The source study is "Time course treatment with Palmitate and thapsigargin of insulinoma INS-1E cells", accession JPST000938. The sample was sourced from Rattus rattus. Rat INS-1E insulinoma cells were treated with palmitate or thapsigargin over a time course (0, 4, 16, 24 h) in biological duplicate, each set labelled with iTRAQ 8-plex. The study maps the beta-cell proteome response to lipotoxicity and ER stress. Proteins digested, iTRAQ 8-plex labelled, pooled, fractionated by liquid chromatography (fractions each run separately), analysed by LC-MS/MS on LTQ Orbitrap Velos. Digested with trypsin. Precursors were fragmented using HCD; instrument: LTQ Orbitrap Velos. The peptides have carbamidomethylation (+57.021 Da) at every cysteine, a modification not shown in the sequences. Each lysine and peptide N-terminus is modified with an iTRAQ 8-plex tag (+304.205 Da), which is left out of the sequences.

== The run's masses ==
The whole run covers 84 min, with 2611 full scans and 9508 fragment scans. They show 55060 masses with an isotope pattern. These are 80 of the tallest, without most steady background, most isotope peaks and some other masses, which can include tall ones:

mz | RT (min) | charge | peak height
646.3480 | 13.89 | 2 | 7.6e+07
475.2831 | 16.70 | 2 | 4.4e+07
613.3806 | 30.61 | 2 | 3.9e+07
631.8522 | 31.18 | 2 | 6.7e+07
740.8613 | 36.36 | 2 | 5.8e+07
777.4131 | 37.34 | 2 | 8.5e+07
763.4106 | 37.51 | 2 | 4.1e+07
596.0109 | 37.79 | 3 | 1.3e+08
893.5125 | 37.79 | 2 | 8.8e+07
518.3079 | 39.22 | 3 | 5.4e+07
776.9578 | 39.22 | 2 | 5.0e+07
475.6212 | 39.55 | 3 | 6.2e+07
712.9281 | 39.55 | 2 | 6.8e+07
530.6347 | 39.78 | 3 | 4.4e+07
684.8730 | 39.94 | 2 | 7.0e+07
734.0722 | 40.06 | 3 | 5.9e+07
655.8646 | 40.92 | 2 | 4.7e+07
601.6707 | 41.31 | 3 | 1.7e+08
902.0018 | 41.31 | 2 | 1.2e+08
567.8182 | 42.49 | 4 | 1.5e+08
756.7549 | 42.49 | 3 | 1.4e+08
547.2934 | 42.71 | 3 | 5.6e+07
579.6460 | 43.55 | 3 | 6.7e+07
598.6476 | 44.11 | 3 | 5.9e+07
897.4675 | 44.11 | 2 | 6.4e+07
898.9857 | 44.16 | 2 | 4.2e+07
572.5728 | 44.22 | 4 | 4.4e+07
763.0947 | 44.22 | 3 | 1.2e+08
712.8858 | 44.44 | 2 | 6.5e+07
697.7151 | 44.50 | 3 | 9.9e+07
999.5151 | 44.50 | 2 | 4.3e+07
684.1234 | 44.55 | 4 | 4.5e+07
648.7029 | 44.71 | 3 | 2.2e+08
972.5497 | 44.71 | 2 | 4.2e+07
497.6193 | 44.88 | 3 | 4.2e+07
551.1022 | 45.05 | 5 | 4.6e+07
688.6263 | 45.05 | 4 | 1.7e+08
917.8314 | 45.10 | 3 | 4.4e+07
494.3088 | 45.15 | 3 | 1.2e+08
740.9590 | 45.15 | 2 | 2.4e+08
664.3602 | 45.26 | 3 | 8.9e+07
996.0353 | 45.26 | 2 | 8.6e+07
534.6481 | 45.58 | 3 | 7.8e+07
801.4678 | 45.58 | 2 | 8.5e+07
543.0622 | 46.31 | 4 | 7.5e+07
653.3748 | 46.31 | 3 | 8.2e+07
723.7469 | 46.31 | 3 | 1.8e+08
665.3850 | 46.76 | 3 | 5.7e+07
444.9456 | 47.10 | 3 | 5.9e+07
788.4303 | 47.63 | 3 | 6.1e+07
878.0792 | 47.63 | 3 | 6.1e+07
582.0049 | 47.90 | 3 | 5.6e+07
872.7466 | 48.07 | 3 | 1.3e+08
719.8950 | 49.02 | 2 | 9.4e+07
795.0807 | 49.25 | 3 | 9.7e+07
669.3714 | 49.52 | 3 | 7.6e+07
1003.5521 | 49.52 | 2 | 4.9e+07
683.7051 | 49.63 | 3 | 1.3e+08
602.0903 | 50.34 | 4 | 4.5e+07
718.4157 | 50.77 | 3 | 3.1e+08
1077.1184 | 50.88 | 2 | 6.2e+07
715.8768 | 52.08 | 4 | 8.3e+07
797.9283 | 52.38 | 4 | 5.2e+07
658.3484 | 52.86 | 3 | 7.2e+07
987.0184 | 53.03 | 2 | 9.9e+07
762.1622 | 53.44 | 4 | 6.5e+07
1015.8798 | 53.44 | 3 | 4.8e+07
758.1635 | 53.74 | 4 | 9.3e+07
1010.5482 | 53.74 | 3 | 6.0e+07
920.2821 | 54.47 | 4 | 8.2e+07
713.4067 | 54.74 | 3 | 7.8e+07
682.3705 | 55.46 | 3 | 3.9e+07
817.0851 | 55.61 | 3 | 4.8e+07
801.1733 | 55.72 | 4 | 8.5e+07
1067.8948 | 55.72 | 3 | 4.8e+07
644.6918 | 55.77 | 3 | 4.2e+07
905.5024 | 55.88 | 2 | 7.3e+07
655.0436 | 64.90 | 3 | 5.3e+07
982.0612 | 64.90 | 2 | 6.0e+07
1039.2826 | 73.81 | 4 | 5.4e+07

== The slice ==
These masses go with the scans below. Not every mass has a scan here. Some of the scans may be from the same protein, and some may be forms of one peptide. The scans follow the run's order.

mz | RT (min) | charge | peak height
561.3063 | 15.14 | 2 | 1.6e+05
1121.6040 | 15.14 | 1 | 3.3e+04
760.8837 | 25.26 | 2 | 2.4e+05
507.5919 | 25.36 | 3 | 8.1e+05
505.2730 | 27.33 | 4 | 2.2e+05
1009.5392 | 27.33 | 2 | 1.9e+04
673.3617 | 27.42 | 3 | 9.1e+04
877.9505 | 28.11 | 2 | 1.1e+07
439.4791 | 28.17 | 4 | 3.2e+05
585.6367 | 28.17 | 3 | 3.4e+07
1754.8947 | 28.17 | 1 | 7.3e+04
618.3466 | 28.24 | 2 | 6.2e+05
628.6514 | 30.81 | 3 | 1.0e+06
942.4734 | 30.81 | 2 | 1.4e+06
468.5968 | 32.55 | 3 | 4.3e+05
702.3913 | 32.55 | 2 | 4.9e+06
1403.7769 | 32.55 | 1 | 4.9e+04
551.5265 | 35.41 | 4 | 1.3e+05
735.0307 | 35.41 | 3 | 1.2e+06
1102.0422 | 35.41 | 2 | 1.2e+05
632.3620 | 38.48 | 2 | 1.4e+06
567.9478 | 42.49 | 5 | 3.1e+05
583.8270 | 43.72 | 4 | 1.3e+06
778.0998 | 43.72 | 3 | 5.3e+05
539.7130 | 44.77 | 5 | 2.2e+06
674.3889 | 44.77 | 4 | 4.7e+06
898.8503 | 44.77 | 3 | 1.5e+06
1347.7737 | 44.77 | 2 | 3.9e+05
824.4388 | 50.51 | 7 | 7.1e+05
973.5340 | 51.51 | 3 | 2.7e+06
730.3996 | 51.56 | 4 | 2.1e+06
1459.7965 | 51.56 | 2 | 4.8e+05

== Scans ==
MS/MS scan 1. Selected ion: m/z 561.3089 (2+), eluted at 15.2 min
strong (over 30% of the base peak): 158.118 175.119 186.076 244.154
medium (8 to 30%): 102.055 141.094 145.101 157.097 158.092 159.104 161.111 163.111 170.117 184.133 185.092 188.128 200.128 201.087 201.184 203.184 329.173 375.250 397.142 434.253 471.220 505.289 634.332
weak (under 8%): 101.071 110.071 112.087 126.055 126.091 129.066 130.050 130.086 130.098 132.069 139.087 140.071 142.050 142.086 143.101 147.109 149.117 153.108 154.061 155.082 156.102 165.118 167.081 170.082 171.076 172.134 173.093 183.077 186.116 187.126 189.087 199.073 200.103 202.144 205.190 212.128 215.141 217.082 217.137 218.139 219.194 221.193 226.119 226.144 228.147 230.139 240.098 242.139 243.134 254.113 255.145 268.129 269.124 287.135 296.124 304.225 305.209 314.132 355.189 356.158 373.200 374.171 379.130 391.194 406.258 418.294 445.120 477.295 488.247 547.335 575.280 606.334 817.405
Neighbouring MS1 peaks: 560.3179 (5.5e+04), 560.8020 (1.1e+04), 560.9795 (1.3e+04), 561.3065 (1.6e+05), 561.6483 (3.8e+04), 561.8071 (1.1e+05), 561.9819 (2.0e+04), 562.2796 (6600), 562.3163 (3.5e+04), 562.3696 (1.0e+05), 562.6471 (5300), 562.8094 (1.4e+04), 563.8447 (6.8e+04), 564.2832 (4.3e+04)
Top candidate: LESPSER
Estimated confidence: 85%
From: Cytochrome b-245 chaperone 1 (Cybc1, Q6AYA6, Rattus norvegicus)
Annotation: 175.119 [y(1)], 158.092 [y(1)-NH3], 102.055 [immonium E], 471.220 [y(4)-NH3], 418.294 [b(1)], 575.280 [y(5)], 488.247 [y(4)], 112.087 [immonium R-NH3], 391.194 [y(3)], 305.209 [cleaved tag], 374.171 [y(3)-NH3], 547.335 [b(2)], 287.135 [y(2)-NH3]

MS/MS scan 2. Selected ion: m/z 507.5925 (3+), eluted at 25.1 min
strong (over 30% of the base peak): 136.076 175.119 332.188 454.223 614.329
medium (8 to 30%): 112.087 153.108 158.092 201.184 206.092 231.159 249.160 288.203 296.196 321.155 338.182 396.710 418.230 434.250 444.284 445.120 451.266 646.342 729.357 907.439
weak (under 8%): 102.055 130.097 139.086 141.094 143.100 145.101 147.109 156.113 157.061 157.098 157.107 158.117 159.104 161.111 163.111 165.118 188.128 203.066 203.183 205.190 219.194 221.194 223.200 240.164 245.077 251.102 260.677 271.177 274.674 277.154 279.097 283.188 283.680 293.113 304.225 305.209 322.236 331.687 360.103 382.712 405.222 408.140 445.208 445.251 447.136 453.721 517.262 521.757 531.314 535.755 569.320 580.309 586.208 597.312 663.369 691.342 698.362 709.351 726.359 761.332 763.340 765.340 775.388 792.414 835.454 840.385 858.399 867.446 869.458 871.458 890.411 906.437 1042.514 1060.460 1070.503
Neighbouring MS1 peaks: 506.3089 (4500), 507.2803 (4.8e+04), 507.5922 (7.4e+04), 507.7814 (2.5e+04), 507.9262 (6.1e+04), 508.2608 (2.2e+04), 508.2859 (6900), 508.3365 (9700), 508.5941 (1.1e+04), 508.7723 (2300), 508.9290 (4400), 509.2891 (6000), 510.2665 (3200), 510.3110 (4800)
Top candidate: RSDEDYLYR
Estimated confidence: 99%
From: NADPH--cytochrome P450 reductase (Por, P00388, Rattus norvegicus)
Annotation: 454.223 [b(5)++], 136.076 [immonium Y], 175.119 [y(1)], 332.188 [b(3)++], 614.329 [y(4)], 907.439 [b(5)], 158.092 [y(1)-NH3], 321.155 [y(2)-NH3], 338.182 [y(2)], 451.266 [y(3)], 249.160 [internal-YL-CO], 396.710 [b(4)++], 646.342 [b(3)-NH3], 231.159 [b(1)++], 112.087 [immonium R-NH3], 729.357 [y(5)], 858.399 [y(6)], 535.755 [b(6)++], 102.055 [immonium E], 245.077 [internal-DE], 277.154 [internal-YL], 251.102 [internal-DY-CO], 663.369 [b(3)], 203.066 [internal-SD], 890.411 [b(5)-NH3], 279.097 [internal-DY], 531.314 [b(2)-NH3], 408.140 [internal-EDY], 840.385 [y(6)-H2O], 274.674 [b(2)++], 157.107 [y(1)-H2O], 1060.460 [y(8)], 1070.503 [b(6)], 792.414 [b(4)], 360.103 [internal-DED], 447.136 [internal-SDED], 1042.514 [a(6)], 305.209 [cleaved tag], 775.388 [b(4)-NH3]

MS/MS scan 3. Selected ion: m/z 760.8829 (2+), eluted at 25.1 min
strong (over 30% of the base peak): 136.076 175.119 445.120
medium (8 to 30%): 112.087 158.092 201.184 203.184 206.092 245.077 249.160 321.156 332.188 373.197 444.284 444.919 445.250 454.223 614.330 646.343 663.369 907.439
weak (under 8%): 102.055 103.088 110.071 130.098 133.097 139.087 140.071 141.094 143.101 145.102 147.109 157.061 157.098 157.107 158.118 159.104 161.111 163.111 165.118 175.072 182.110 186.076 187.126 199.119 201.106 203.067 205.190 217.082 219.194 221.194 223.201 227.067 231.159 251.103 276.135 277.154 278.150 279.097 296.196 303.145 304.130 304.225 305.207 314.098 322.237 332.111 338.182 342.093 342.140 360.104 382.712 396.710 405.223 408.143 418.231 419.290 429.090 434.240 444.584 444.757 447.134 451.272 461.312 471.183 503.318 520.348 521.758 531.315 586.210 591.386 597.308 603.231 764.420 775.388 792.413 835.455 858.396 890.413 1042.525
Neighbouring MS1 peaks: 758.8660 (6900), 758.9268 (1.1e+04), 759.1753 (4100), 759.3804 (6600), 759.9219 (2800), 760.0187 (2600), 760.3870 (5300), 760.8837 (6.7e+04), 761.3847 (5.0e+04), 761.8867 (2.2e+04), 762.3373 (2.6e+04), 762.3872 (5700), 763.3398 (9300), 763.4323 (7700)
Same neutral mass as scan 2, at another charge and at about the same time. Recurring here: scan 2's b(4), b(4)++, b(5), b(5)++, y(1), y(2), y(4) and y(6).
Top candidate: RSDEDYLYR
Estimated confidence: 99%
From: NADPH--cytochrome P450 reductase (Por, P00388, Rattus norvegicus)
Annotation: 136.076 [immonium Y], 175.119 [y(1)], 454.223 [b(5)++], 249.160 [internal-YL-CO], 158.092 [y(1)-NH3], 907.439 [b(5)], 321.156 [y(2)-NH3], 646.343 [b(3)-NH3], 614.330 [y(4)], 663.369 [b(3)], 112.087 [immonium R-NH3], 245.077 [internal-DE], 396.710 [b(4)++], 890.413 [b(5)-NH3], 338.182 [y(2)], 203.067 [internal-SD], 277.154 [internal-YL], 251.103 [internal-DY-CO], 360.104 [internal-DED], 461.312 [b(1)], 531.315 [b(2)-NH3], 792.413 [b(4)], 279.097 [internal-DY], 434.240 [y(3)-NH3], 775.388 [b(4)-NH3], 102.055 [immonium E], 157.107 [y(1)-H2O], 217.082 [internal-DE-CO], 447.134 [internal-SDED], 227.067 [internal-DE-H2O], 764.420 [a(4)], 520.348 [a(2)], 332.111 [internal-SDE], 314.098 [internal-SDE-H2O], 408.143 [internal-EDY], 342.093 [internal-DED-H2O], 305.207 [cleaved tag], 175.072 [internal-SD-CO], 858.396 [y(6)]

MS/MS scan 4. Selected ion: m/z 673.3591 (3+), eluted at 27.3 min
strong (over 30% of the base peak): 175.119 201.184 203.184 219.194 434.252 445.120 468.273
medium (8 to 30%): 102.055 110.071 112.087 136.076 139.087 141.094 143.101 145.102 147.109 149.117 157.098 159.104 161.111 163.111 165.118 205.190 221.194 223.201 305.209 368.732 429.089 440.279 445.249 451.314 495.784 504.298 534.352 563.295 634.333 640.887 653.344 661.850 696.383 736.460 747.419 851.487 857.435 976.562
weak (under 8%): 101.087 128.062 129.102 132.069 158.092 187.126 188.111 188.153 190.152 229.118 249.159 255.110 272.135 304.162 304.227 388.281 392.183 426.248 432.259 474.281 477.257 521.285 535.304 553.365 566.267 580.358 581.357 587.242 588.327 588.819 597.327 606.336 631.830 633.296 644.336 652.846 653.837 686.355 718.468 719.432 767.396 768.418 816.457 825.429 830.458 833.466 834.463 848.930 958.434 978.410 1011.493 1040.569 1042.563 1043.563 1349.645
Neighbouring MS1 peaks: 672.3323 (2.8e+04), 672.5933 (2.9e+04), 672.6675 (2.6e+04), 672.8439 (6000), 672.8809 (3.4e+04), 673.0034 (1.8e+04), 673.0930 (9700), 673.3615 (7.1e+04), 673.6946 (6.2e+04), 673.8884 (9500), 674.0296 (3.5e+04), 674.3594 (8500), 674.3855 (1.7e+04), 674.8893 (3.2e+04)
Top candidate: YLDEADRDKER
Estimated confidence: 99%
From: High mobility group protein 20A (Hmg20a, A0A8I6ATE6, Rattus norvegicus)
Annotation: 175.119 [y(1)], 468.273 [b(1)], 136.076 [immonium Y], 736.460 [y(3)], 696.383 [b(3)], 661.850 [y(8)++], 504.298 [y(5)++], 305.209 [cleaved tag], 440.279 [a(1)], 112.087 [immonium R-NH3], 653.344 [y(8)-NH3++], 851.487 [y(4)], 495.784 [y(5)-NH3++], 102.055 [immonium E], 368.732 [y(3)++], 652.846 [y(8)-H2O++], 158.092 [y(1)-NH3], 597.327 [y(7)++], 581.357 [b(2)], 426.248 [y(4)++], 719.432 [y(3)-NH3], 834.463 [y(4)-NH3], 588.819 [y(7)-NH3++], 304.162 [y(2)], 825.429 [b(4)], 767.396 [y(10)-NH3++], 553.365 [a(2)], 1011.493 [b(6)], 633.296 [b(8)-NH3++], 653.837 [y(8)-NH3++ isotope], 588.327 [y(7)-H2O++], 833.466 [y(4)-H2O]

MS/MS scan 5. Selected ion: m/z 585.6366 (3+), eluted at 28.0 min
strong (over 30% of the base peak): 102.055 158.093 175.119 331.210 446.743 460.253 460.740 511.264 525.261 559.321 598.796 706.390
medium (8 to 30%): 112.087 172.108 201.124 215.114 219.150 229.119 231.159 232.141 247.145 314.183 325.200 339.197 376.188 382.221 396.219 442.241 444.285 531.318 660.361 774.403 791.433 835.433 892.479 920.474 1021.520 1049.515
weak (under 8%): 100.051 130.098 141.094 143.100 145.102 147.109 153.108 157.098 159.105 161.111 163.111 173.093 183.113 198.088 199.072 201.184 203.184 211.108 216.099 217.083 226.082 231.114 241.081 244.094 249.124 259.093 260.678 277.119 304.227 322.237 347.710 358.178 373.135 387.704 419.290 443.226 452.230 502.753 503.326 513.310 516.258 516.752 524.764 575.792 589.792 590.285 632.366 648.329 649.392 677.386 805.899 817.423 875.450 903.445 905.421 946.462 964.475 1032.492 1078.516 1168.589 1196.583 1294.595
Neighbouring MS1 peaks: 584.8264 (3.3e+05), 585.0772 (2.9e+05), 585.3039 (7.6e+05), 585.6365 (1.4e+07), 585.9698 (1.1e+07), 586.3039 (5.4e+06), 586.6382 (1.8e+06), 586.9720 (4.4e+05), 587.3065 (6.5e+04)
Top candidate: RSENEEFVEVGR
Estimated confidence: 99%
From: cAMP-dependent protein kinase type I-alpha regulatory subunit (Prkar1a, P09456, Rattus norvegicus)
Annotation: 525.261 [b(6)++], 331.210 [y(3)], 175.119 [y(1)], 460.740 [b(5)++], 460.253 [y(4)], 598.796 [b(7)++], 102.055 [immonium E], 559.321 [y(5)], 706.390 [y(6)], 158.093 [y(1)-NH3], 215.114 [y(2)-NH3], 1049.515 [b(6)], 396.219 [b(4)++], 229.119 [internal-VE], 339.197 [b(3)++], 219.150 [internal-FV-CO], 232.141 [y(2)], 835.433 [y(7)], 112.087 [immonium R-NH3], 660.361 [b(3)-NH3], 314.183 [y(3)-NH3], 920.474 [b(5)], 774.403 [b(4)-NH3], 231.159 [b(1)++], 376.188 [internal-EFV], 201.124 [internal-VE-CO], 1021.520 [a(6)], 791.433 [b(4)], 892.479 [a(5)], 531.318 [b(2)-NH3], 247.145 [internal-FV], 442.241 [y(4)-H2O], 1168.589 [a(7)], 1196.583 [b(7)], 903.445 [b(5)-NH3], 964.475 [y(8)], 277.119 [internal-EF], 817.423 [y(7)-H2O], 677.386 [b(3)], 1032.492 [b(6)-NH3], 157.098 [internal-VG], 244.094 [internal-EN], 516.752 [b(6)-NH3++], 249.124 [internal-EF-CO], 211.108 [internal-VE-H2O], 516.258 [b(6)-H2O++], 387.704 [b(4)-NH3++], 358.178 [internal-EFV-H2O], 589.792 [b(7)-H2O++], 216.099 [internal-EN-CO], 1078.516 [y(9)], 217.083 [internal-SE], 648.329 [b(8)++], 373.135 [internal-ENE], 452.230 [b(5)-NH3++], 199.072 [internal-SE-H2O], 226.082 [internal-EN-H2O], 946.462 [y(8)-H2O], 443.226 [y(4)-NH3], 590.285 [b(7)-NH3++], 259.093 [internal-EE], 1294.595 [y(11)], 649.392 [a(3)], 241.081 [internal-EE-H2O]

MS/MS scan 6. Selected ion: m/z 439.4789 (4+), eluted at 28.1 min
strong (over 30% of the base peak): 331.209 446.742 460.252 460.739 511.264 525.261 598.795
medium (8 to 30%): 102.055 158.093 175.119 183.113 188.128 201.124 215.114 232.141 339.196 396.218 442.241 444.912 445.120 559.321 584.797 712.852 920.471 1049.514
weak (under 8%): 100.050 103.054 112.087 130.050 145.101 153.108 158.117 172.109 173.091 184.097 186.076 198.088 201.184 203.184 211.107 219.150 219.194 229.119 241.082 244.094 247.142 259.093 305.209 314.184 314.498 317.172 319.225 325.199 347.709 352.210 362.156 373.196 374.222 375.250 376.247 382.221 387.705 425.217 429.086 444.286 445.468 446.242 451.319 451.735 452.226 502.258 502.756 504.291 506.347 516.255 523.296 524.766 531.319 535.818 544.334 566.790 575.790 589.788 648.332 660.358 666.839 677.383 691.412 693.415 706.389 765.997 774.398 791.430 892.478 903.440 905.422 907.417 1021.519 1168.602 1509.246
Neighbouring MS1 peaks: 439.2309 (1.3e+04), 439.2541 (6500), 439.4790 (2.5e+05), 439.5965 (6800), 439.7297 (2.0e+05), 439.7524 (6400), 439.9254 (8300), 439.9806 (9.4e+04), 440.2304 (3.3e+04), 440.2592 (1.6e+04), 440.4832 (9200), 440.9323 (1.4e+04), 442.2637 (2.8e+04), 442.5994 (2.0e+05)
Same neutral mass as scan 5, in a different charge state and at about the same time. Recurring here: scan 5's b(7)++, b(8)++, y(1), y(2), y(3), y(4), y(5) and y(6).
Top candidate: RSENEEFVEVGR
Estimated confidence: 99%
From: cAMP-dependent protein kinase type I-alpha regulatory subunit (Prkar1a, P09456, Rattus norvegicus)
Annotation: 525.261 [b(6)++], 460.739 [b(5)++], 460.252 [y(4)], 331.209 [y(3)], 598.795 [b(7)++], 396.218 [b(4)++], 102.055 [immonium E], 232.141 [y(2)], 559.321 [y(5)], 1049.514 [b(6)], 175.119 [y(1)], 442.241 [y(4)-H2O], 215.114 [y(2)-NH3], 158.093 [y(1)-NH3], 920.471 [b(5)], 201.124 [internal-VE-CO], 339.196 [b(3)++], 712.852 [b(9)++], 1021.519 [a(6)], 229.119 [internal-VE], 791.430 [b(4)], 451.735 [b(5)-H2O++], 706.389 [y(6)], 892.478 [a(5)], 516.255 [b(6)-H2O++], 219.150 [internal-FV-CO], 314.184 [y(3)-NH3], 211.107 [internal-VE-H2O], 648.332 [b(8)++], 677.383 [b(3)], 387.705 [b(4)-NH3++], 112.087 [immonium R-NH3], 774.398 [b(4)-NH3], 452.226 [b(5)-NH3++], 903.440 [b(5)-NH3], 531.319 [b(2)-NH3], 247.142 [internal-FV], 244.094 [internal-EN], 660.358 [b(3)-NH3], 241.082 [internal-EE-H2O], 259.093 [internal-EE], 305.209 [cleaved tag], 589.788 [b(7)-H2O++]

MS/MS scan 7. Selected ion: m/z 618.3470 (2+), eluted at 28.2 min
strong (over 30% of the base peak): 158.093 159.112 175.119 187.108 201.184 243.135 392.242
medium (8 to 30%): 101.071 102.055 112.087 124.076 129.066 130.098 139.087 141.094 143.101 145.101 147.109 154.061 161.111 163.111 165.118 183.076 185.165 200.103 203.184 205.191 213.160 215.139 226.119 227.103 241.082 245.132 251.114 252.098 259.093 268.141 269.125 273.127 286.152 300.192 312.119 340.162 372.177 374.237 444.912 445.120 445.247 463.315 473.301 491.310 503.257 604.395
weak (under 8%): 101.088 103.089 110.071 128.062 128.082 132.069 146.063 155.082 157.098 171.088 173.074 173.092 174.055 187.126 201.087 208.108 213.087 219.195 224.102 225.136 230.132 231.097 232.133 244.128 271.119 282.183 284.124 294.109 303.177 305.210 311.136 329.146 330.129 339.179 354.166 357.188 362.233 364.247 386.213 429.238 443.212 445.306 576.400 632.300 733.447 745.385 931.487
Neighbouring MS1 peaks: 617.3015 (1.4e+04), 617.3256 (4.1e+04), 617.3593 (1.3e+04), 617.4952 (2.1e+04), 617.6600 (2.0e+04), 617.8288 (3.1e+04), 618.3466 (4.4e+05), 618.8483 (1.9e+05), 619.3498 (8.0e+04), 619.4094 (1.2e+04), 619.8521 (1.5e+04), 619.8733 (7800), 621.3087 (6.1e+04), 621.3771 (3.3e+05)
Top candidate: SVLEEAQR
Estimated confidence: 99%
From: Oxysterol-binding protein (Osbpl5, A0A8I5ZYG1, Rattus norvegicus)
Annotation: 175.119 [y(1)], 392.242 [b(1)], 158.093 [y(1)-NH3], 491.310 [b(2)], 102.055 [immonium E], 286.152 [y(2)-NH3], 503.257 [y(4)], 112.087 [immonium R-NH3], 372.177 [internal-LEE], 101.071 [immonium Q], 473.301 [b(2)-H2O], 463.315 [a(2)], 312.119 [internal-EEA-H2O], 604.395 [b(3)], 303.177 [y(2)], 329.146 [internal-EAQ], 745.385 [y(6)], 357.188 [y(3)-NH3], 311.136 [internal-EAQ-H2O], 632.300 [y(5)], 364.247 [a(1)], 733.447 [b(4)], 354.166 [internal-LEE-H2O], 330.129 [internal-EEA], 305.210 [cleaved tag], 576.400 [a(3)], 443.212 [internal-LEEA]

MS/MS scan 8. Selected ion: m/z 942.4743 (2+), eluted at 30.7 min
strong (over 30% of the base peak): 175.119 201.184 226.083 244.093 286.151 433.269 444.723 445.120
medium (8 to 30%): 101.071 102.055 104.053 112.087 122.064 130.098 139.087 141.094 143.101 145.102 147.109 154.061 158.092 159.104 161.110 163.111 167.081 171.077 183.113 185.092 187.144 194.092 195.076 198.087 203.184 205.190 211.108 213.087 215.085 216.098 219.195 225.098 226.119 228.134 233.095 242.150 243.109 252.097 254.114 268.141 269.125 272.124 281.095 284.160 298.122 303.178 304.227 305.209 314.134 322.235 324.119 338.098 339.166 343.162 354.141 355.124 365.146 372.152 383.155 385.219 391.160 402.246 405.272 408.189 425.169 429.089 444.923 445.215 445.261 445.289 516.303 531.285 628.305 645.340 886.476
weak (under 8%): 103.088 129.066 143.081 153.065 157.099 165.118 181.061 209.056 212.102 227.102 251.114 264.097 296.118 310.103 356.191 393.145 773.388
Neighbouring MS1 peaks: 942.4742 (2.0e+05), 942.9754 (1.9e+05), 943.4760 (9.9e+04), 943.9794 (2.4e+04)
Top candidate: QM(ox)ETSTLQNEVQR
Estimated confidence: 99%
From: Thyroid hormone receptor interactor 11 (Trip11, A0A8I5ZKA2, Rattus norvegicus)
Annotation: 175.119 [y(1)], 433.269 [b(1)], 286.151 [y(2)-NH3], 402.246 [y(3)], 158.092 [y(1)-NH3], 101.071 [immonium Q], 102.055 [immonium E], 303.178 [y(2)], 372.152 [internal-QNE], 645.340 [y(5)], 354.141 [internal-QNE-H2O], 516.303 [b(2)-CH4SO], 405.272 [a(1)], 628.305 [y(5)-NH3], 112.087 [immonium R-NH3], 343.162 [internal-NEV], 886.476 [y(7)], 385.219 [y(3)-NH3], 531.285 [y(4)], 305.209 [cleaved tag], 104.053 [immonium M], 773.388 [y(6)], 356.191 [internal-LQN]

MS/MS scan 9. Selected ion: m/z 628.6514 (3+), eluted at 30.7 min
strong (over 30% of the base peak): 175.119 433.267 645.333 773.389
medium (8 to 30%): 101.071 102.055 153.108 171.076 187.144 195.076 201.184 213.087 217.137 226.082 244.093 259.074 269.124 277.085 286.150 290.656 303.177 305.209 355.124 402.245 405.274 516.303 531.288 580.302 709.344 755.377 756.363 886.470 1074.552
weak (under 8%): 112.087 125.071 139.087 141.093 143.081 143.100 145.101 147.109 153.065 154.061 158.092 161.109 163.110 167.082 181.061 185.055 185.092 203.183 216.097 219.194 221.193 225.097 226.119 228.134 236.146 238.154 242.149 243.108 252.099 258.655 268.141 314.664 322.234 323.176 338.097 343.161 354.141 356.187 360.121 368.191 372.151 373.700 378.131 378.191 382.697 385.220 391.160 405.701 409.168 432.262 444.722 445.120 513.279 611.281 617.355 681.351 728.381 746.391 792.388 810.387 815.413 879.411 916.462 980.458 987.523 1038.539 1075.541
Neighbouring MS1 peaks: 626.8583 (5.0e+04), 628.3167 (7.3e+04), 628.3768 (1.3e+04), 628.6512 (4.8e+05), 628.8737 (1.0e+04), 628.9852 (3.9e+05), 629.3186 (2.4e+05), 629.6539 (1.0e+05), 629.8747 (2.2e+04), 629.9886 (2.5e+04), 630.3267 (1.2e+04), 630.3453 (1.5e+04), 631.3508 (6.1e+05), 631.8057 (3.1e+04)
Same neutral mass as scan 8, in a different charge state and at about the same time. Shared peaks include that scan's b(1), y(1), y(2), y(3), y(4), y(5), y(6) and y(7).
Top candidate: QM(ox)ETSTLQNEVQR
Estimated confidence: 99%
From: Thyroid hormone receptor interactor 11 (Trip11, A0A8I5ZKA2, Rattus norvegicus)
Annotation: 433.267 [b(1)], 175.119 [y(1)], 645.333 [y(5)], 773.389 [y(6)], 402.245 [y(3)], 286.150 [y(2)-NH3], 756.363 [y(6)-NH3], 580.302 [b(2)], 709.344 [b(3)], 303.177 [y(2)], 516.303 [b(2)-CH4SO], 531.288 [y(4)], 101.071 [immonium Q], 886.470 [y(7)], 244.093 [internal-NE], 259.074 [internal-M(ox)E-H2O], 226.082 [internal-NE-H2O], 102.055 [immonium E], 755.377 [y(6)-H2O], 277.085 [internal-M(ox)E], 305.209 [cleaved tag], 1074.552 [y(9)], 405.274 [a(1)], 980.458 [b(6)-H2O], 372.151 [internal-QNE], 879.411 [b(5)-H2O], 158.092 [y(1)-NH3], 987.523 [y(8)], 810.387 [b(4)], 242.149 [internal-LQ], 354.141 [internal-QNE-H2O], 513.279 [y(4)-H2O], 112.087 [immonium R-NH3], 681.351 [a(3)], 243.108 [internal-QN], 228.134 [internal-VQ], 343.161 [internal-NEV], 360.121 [internal-M(ox)ET-H2O], 746.391 [b(4)-CH4SO], 356.187 [internal-LQN], 385.220 [y(3)-NH3], 378.191 [y(6)-H2O++], 216.097 [internal-NE-CO], 378.131 [internal-M(ox)ET], 1075.541 [y(9) isotope], 792.388 [b(4)-H2O]

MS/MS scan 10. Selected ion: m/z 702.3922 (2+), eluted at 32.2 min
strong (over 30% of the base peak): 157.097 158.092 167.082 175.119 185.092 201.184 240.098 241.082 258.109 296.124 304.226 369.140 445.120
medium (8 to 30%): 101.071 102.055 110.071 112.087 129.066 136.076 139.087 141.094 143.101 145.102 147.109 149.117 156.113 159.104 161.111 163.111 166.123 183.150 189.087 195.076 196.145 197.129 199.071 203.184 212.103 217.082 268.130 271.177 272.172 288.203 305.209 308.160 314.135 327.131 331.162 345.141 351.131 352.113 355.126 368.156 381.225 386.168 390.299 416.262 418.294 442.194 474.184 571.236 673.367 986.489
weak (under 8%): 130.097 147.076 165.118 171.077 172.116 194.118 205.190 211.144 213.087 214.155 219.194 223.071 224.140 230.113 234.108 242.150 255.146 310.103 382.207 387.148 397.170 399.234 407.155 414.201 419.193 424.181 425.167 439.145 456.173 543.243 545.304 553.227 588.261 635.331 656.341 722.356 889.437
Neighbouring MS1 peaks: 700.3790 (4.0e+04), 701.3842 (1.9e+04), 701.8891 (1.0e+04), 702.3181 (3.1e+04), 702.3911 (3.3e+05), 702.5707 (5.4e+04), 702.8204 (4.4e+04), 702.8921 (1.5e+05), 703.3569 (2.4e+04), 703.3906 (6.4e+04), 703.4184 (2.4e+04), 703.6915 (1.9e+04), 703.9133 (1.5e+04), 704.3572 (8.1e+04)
Top candidate: IPSEQEQLR
Estimated confidence: 99%
From: Regulator of nonsense transcripts 1 (Upf1, A0A0U1RS25, Rattus norvegicus)
Annotation: 175.119 [y(1)], 158.092 [y(1)-NH3], 101.071 [immonium Q], 418.294 [b(1)], 102.055 [immonium E], 416.262 [y(3)], 271.177 [y(2)-NH3], 288.203 [y(2)], 390.299 [a(1)], 112.087 [immonium R-NH3], 986.489 [y(8)], 305.209 [cleaved tag], 673.367 [y(5)], 889.437 [y(7)], 399.234 [y(3)-NH3], 545.304 [y(4)], 656.341 [y(5)-NH3]

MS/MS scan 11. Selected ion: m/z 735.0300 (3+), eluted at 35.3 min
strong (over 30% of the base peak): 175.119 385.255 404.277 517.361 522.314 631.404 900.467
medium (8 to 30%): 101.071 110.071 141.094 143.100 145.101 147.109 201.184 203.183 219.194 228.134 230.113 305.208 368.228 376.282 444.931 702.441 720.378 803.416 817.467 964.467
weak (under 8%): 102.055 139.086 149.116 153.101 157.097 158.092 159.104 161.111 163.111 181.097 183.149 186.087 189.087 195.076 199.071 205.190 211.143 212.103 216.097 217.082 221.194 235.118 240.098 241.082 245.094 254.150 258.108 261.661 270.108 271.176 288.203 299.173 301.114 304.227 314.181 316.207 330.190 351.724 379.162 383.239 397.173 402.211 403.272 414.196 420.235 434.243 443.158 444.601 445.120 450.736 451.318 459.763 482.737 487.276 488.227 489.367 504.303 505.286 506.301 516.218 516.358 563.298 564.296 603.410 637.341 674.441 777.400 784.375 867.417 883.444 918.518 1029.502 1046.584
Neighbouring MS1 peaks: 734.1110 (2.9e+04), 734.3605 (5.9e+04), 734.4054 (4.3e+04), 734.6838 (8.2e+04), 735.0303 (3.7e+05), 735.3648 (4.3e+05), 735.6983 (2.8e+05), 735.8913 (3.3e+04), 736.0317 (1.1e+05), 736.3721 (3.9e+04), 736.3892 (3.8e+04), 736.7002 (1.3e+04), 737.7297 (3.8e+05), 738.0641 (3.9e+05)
Top candidate: VLNADTQEPM(ox)M(ox)DHPLR
Estimated confidence: 99%
From: Amyloid-beta A4 precursor protein-binding family A member 1 (Apba1, O35430, Rattus norvegicus)
Annotation: 404.277 [b(1)], 522.314 [y(4)], 385.255 [y(3)], 631.404 [b(3)], 517.361 [b(2)], 175.119 [y(1)], 817.467 [b(5)], 305.208 [cleaved tag], 376.282 [a(1)], 110.071 [immonium H], 702.441 [b(4)], 964.467 [y(8)-CH4SO], 101.071 [immonium Q], 228.134 [internal-LN], 230.113 [internal-TQ], 720.378 [y(6)-CH4SO], 368.228 [y(3)-NH3], 186.087 [internal-NA], 158.092 [y(1)-NH3], 245.094 [internal-PM(ox)], 637.341 [y(5)], 102.055 [immonium E], 217.082 [internal-DT], 489.367 [a(2)], 505.286 [y(4)-NH3], 288.203 [y(2)], 199.071 [internal-DT-H2O], 918.518 [b(6)], 235.118 [internal-HP], 183.149 [internal-PL-CO], 867.417 [y(7)-CH4SO], 504.303 [y(4)-H2O], 603.410 [a(3)], 1046.584 [b(7)], 212.103 [internal-TQ-H2O], 258.108 [internal-QE], 414.196 [internal-LNAD], 240.098 [internal-QE-H2O], 784.375 [y(6)], 211.143 [internal-PL], 189.087 [internal-DT-CO], 301.114 [internal-NAD], 261.661 [y(4)++], 674.441 [a(4)], 271.176 [y(2)-NH3], 299.173 [internal-LNA]

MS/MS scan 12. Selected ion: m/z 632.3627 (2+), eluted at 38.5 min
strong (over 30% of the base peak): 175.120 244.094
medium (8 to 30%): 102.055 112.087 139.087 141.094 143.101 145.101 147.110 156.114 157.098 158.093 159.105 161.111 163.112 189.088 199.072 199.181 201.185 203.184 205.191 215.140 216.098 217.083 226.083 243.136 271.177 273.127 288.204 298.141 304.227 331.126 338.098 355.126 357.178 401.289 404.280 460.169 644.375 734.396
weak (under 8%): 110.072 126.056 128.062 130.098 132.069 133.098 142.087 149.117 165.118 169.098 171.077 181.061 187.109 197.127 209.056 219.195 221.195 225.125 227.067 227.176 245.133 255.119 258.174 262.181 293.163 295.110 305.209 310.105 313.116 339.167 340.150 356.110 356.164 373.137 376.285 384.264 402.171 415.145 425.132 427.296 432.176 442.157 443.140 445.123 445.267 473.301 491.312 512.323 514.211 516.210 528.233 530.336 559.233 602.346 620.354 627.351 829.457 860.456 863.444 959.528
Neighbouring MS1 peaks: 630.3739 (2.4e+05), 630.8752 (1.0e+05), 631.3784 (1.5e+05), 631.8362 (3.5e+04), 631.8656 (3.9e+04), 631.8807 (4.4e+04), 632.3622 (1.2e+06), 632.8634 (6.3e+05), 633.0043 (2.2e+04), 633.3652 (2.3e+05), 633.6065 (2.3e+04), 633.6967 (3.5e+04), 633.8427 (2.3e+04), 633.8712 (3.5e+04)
Top candidate: VSENELLR
Estimated confidence: 99%
From: Thyroid hormone receptor interactor 11 (Trip11, A0A8I5ZKA2, Rattus norvegicus)
Annotation: 175.120 [y(1)], 158.093 [y(1)-NH3], 404.280 [b(1)], 102.055 [immonium E], 271.177 [y(2)-NH3], 401.289 [y(3)], 288.204 [y(2)], 331.126 [internal-SEN], 460.169 [internal-SENE], 357.178 [internal-NEL], 112.087 [immonium R-NH3], 355.126 [internal-ENE-H2O], 734.396 [b(4)], 644.375 [y(5)], 313.116 [internal-SEN-H2O], 473.301 [b(2)-H2O], 620.354 [b(3)], 376.285 [a(1)], 305.209 [cleaved tag], 491.312 [b(2)], 373.137 [internal-ENE], 627.351 [y(5)-NH3], 860.456 [y(7)], 530.336 [y(4)], 339.167 [internal-NEL-H2O], 602.346 [b(3)-H2O], 384.264 [y(3)-NH3], 863.444 [b(5)], 512.323 [y(4)-H2O], 959.528 [b(6)-NH3]

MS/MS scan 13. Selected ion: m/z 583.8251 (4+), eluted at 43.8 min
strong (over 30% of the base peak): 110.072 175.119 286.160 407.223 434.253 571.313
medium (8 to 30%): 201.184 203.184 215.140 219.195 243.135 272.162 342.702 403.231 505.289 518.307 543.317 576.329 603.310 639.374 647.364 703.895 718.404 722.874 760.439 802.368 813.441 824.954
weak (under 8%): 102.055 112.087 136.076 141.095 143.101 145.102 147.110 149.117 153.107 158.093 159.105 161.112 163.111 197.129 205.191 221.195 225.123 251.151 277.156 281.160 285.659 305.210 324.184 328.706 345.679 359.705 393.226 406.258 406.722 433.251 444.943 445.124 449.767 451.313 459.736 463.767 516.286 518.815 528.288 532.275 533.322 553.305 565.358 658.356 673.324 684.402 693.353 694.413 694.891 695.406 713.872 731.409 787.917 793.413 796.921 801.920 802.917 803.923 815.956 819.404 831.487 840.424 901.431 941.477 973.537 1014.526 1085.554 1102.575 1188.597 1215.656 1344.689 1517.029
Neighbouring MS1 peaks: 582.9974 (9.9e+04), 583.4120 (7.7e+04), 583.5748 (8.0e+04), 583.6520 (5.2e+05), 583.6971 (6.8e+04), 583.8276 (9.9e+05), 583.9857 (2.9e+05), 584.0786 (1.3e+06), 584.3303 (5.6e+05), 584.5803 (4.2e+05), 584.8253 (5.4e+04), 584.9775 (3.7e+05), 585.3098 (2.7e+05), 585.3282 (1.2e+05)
Top candidate: EHLEIELEKAEVER
Estimated confidence: 90%
From: Kinectin 1 (Ktn1, A0A8I6A4W2, Rattus norvegicus)
Annotation: 434.253 [b(1)], 286.160 [b(2)++], 110.072 [immonium H], 571.313 [b(2)], 407.223 [b(4)++], 175.119 [y(1)], 342.702 [b(3)++], 215.140 [internal-LE-CO], 603.310 [y(5)], 543.317 [a(2)], 639.374 [y(8)++], 243.135 [internal-LE], 760.439 [y(10)++], 403.231 [y(3)], 813.441 [b(4)], 703.895 [y(9)++], 824.954 [y(11)++], 518.307 [y(6)++], 532.275 [y(4)], 528.288 [b(6)++], 102.055 [immonium E], 305.210 [cleaved tag], 815.956 [y(11)-H2O++], 463.767 [b(5)++], 406.258 [a(1)], 684.402 [b(3)], 251.151 [internal-HL], 518.815 [y(6)++ isotope], 694.891 [y(9)-H2O++], 158.093 [y(1)-NH3], 277.156 [b(2)-H2O++], 112.087 [immonium R-NH3], 225.123 [internal-LE-H2O], 553.305 [b(2)-H2O]

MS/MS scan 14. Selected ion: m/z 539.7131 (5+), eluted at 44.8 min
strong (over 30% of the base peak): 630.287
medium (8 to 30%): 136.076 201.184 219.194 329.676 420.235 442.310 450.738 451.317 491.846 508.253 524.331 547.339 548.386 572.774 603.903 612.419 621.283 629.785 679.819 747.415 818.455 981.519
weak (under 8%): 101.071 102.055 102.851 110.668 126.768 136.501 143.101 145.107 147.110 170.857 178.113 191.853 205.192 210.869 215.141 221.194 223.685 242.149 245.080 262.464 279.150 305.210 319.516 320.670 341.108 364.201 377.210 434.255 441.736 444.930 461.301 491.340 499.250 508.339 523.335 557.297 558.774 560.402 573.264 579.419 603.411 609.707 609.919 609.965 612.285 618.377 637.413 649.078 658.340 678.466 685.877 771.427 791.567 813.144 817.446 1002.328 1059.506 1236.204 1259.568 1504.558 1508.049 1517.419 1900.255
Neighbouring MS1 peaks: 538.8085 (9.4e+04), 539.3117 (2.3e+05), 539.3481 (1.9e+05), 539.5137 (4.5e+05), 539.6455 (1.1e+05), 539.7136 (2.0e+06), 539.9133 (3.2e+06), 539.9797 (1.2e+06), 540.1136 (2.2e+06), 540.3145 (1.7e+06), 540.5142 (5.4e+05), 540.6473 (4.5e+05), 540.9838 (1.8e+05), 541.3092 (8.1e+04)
Top candidate: DHTLEDEDVIQIVKK
Estimated confidence: 99%
From: Developmentally-regulated GTP-binding protein 1 (Drg1, Q5I0F0, Rattus norvegicus)
Annotation: 630.287 [b(8)++], 508.253 [b(6)++], 491.846 [y(3)++], 621.283 [b(8)-H2O++], 450.738 [b(5)++], 451.317 [y(1)], 612.419 [y(5)++], 442.310 [y(2)++], 548.386 [y(4)++], 679.819 [b(9)++], 329.676 [b(3)++], 603.903 [y(5)-NH3++], 572.774 [b(7)++], 420.235 [b(1)], 557.297 [b(2)], 101.071 [immonium Q], 320.670 [b(3)-H2O++], 658.340 [b(3)], 1259.568 [b(8)], 771.427 [b(4)], 305.210 [cleaved tag], 377.210 [b(4)-H2O++], 279.150 [b(2)++], 245.080 [internal-ED], 499.250 [b(6)-H2O++], 441.736 [b(5)-H2O++], 242.149 [internal-IQ], 215.141 [internal-TL], 102.055 [immonium E]

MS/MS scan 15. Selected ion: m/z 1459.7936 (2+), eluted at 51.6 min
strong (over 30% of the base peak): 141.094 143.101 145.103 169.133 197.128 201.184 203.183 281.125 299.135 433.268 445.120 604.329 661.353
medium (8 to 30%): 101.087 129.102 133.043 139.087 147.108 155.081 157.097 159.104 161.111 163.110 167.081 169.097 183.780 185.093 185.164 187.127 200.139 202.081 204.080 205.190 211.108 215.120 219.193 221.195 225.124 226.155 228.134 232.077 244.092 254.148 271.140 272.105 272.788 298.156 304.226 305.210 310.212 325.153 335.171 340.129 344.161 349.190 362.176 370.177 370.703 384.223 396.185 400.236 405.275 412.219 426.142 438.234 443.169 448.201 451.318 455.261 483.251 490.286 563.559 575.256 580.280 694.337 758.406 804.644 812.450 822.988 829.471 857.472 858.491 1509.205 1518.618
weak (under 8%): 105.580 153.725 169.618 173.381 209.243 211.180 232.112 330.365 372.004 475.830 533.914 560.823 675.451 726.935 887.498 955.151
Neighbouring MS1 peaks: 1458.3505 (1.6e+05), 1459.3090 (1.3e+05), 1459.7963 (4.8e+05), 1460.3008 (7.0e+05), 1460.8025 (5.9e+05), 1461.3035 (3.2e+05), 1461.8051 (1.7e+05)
Top candidate: QGNGPVLVCAPSNIAVDQLTEK
Estimated confidence: 90%
From: Regulator of nonsense transcripts 1 (Upf1, A0A0U1RS25, Rattus norvegicus)
Annotation: 433.268 [b(1)], 661.353 [b(4)], 604.329 [b(3)], 405.275 [a(1)], 857.472 [b(6)], 305.210 [cleaved tag], 490.286 [b(2)], 133.043 [immonium C(cam)], 829.471 [a(6)], 758.406 [b(5)], 451.318 [y(1)]

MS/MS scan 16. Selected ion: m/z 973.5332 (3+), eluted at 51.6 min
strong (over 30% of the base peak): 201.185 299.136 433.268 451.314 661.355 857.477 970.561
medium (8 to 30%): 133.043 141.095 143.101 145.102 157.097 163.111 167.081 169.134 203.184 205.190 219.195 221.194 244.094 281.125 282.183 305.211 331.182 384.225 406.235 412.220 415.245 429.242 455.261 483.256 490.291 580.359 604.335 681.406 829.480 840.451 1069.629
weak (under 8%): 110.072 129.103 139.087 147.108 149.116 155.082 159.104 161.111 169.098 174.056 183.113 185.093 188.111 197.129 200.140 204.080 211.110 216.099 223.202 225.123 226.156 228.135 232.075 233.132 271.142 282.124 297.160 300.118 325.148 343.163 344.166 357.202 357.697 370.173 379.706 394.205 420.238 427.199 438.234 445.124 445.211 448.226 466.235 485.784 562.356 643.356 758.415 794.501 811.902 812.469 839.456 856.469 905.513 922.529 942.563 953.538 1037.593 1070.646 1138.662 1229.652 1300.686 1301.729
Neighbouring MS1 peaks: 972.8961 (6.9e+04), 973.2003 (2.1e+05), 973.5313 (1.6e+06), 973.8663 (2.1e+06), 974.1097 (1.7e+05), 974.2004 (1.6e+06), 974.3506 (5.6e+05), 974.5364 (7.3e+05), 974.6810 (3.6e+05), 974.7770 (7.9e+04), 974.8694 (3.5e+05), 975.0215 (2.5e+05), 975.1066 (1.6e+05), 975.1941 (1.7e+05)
The same neutral mass as scan 15, in a different charge state and at about the same time. Shared peaks include that scan's b(1), b(2), b(3), b(4), b(5), b(6) and y(1).
Top candidate: QGNGPVLVCAPSNIAVDQLTEK
Estimated confidence: 99%
From: Regulator of nonsense transcripts 1 (Upf1, A0A0U1RS25, Rattus norvegicus)
Annotation: 857.477 [b(6)], 661.355 [b(4)], 433.268 [b(1)], 299.136 [internal-PSN], 970.561 [b(7)], 451.314 [y(1)], 681.406 [y(3)], 829.480 [a(6)], 604.335 [b(3)], 281.125 [internal-PSN-H2O], 412.220 [internal-PSNI], 840.451 [b(6)-NH3], 483.256 [internal-PSNIA], 1069.629 [b(8)], 580.359 [y(2)], 133.043 [immonium C(cam)], 305.211 [cleaved tag], 490.291 [b(2)], 794.501 [y(4)], 370.173 [internal-APSN], 1070.646 [b(8) isotope], 758.415 [b(5)], 942.563 [a(7)], 1229.652 [b(9)], 1037.593 [y(6)], 343.163 [internal-VDQ], 562.356 [y(2)-H2O], 953.538 [b(7)-NH3], 226.156 [y(1)++], 839.456 [b(6)-H2O], 282.124 [internal-PSN-H2O isotope], 905.513 [y(5)-NH3], 922.529 [y(5)], 643.356 [b(4)-H2O], 1300.686 [b(10)]

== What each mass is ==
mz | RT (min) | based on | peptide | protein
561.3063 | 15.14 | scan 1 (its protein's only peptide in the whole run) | LESPSER | Cybc1 (rests on one peptide)
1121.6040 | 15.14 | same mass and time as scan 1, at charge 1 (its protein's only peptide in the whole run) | LESPSER | Cybc1 (rests on one peptide)
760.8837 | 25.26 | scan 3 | RSDEDYLYR | Por
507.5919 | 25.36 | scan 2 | RSDEDYLYR | Por
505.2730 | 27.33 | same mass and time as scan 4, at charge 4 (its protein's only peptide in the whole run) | YLDEADRDKER | Hmg20a (rests on one peptide)
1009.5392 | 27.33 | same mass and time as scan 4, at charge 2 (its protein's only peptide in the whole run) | YLDEADRDKER | Hmg20a (rests on one peptide)
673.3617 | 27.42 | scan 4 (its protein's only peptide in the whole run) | YLDEADRDKER | Hmg20a (rests on one peptide)
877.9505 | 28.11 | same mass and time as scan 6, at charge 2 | RSENEEFVEVGR | Prkar1a
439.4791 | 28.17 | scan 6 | RSENEEFVEVGR | Prkar1a
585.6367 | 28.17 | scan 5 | RSENEEFVEVGR | Prkar1a
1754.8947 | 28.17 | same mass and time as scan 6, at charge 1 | RSENEEFVEVGR | Prkar1a
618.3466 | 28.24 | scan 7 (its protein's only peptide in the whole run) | SVLEEAQR | Osbpl5 (rests on one peptide)
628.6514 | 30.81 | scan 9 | QM(ox)ETSTLQNEVQR | Trip11
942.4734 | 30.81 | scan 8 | QM(ox)ETSTLQNEVQR | Trip11
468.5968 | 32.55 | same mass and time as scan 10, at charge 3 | IPSEQEQLR | Upf1
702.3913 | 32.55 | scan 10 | IPSEQEQLR | Upf1
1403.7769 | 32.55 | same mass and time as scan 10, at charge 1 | IPSEQEQLR | Upf1
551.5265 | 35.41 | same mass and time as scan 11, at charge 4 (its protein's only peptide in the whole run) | VLNADTQEPM(ox)M(ox)DHPLR | Apba1 (rests on one peptide)
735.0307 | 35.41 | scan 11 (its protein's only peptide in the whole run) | VLNADTQEPM(ox)M(ox)DHPLR | Apba1 (rests on one peptide)
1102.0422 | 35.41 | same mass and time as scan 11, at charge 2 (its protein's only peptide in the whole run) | VLNADTQEPM(ox)M(ox)DHPLR | Apba1 (rests on one peptide)
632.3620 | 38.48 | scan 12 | VSENELLR | Trip11
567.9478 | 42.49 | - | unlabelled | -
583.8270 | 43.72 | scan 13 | EHLEIELEKAEVER | Ktn1
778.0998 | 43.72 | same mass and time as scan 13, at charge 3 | EHLEIELEKAEVER | Ktn1
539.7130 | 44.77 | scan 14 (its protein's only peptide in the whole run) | DHTLEDEDVIQIVKK | Drg1 (rests on one peptide)
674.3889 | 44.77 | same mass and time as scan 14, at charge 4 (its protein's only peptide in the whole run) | DHTLEDEDVIQIVKK | Drg1 (rests on one peptide)
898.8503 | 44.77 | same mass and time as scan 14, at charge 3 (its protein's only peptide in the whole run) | DHTLEDEDVIQIVKK | Drg1 (rests on one peptide)
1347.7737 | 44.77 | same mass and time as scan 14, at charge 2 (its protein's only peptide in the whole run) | DHTLEDEDVIQIVKK | Drg1 (rests on one peptide)
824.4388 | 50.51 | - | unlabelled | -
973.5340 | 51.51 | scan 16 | QGNGPVLVCAPSNIAVDQLTEK | Upf1
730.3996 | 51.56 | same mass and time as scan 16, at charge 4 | QGNGPVLVCAPSNIAVDQLTEK | Upf1
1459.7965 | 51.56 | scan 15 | QGNGPVLVCAPSNIAVDQLTEK | Upf1

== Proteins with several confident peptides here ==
- Scans 8, 9 and 12: 2 peptides of Thyroid hormone receptor interactor 11 (Trip11, A0A8I5ZKA2, Rattus norvegicus). These scans cover residues 1394-1401 and 1517-1529 of its 1914 residues.
- Scans 10, 15 and 16: 2 peptides of Regulator of nonsense transcripts 1 (Upf1, A0A0U1RS25, Rattus norvegicus). These scans cover residues 240-248 and 518-539 of its 1124 residues.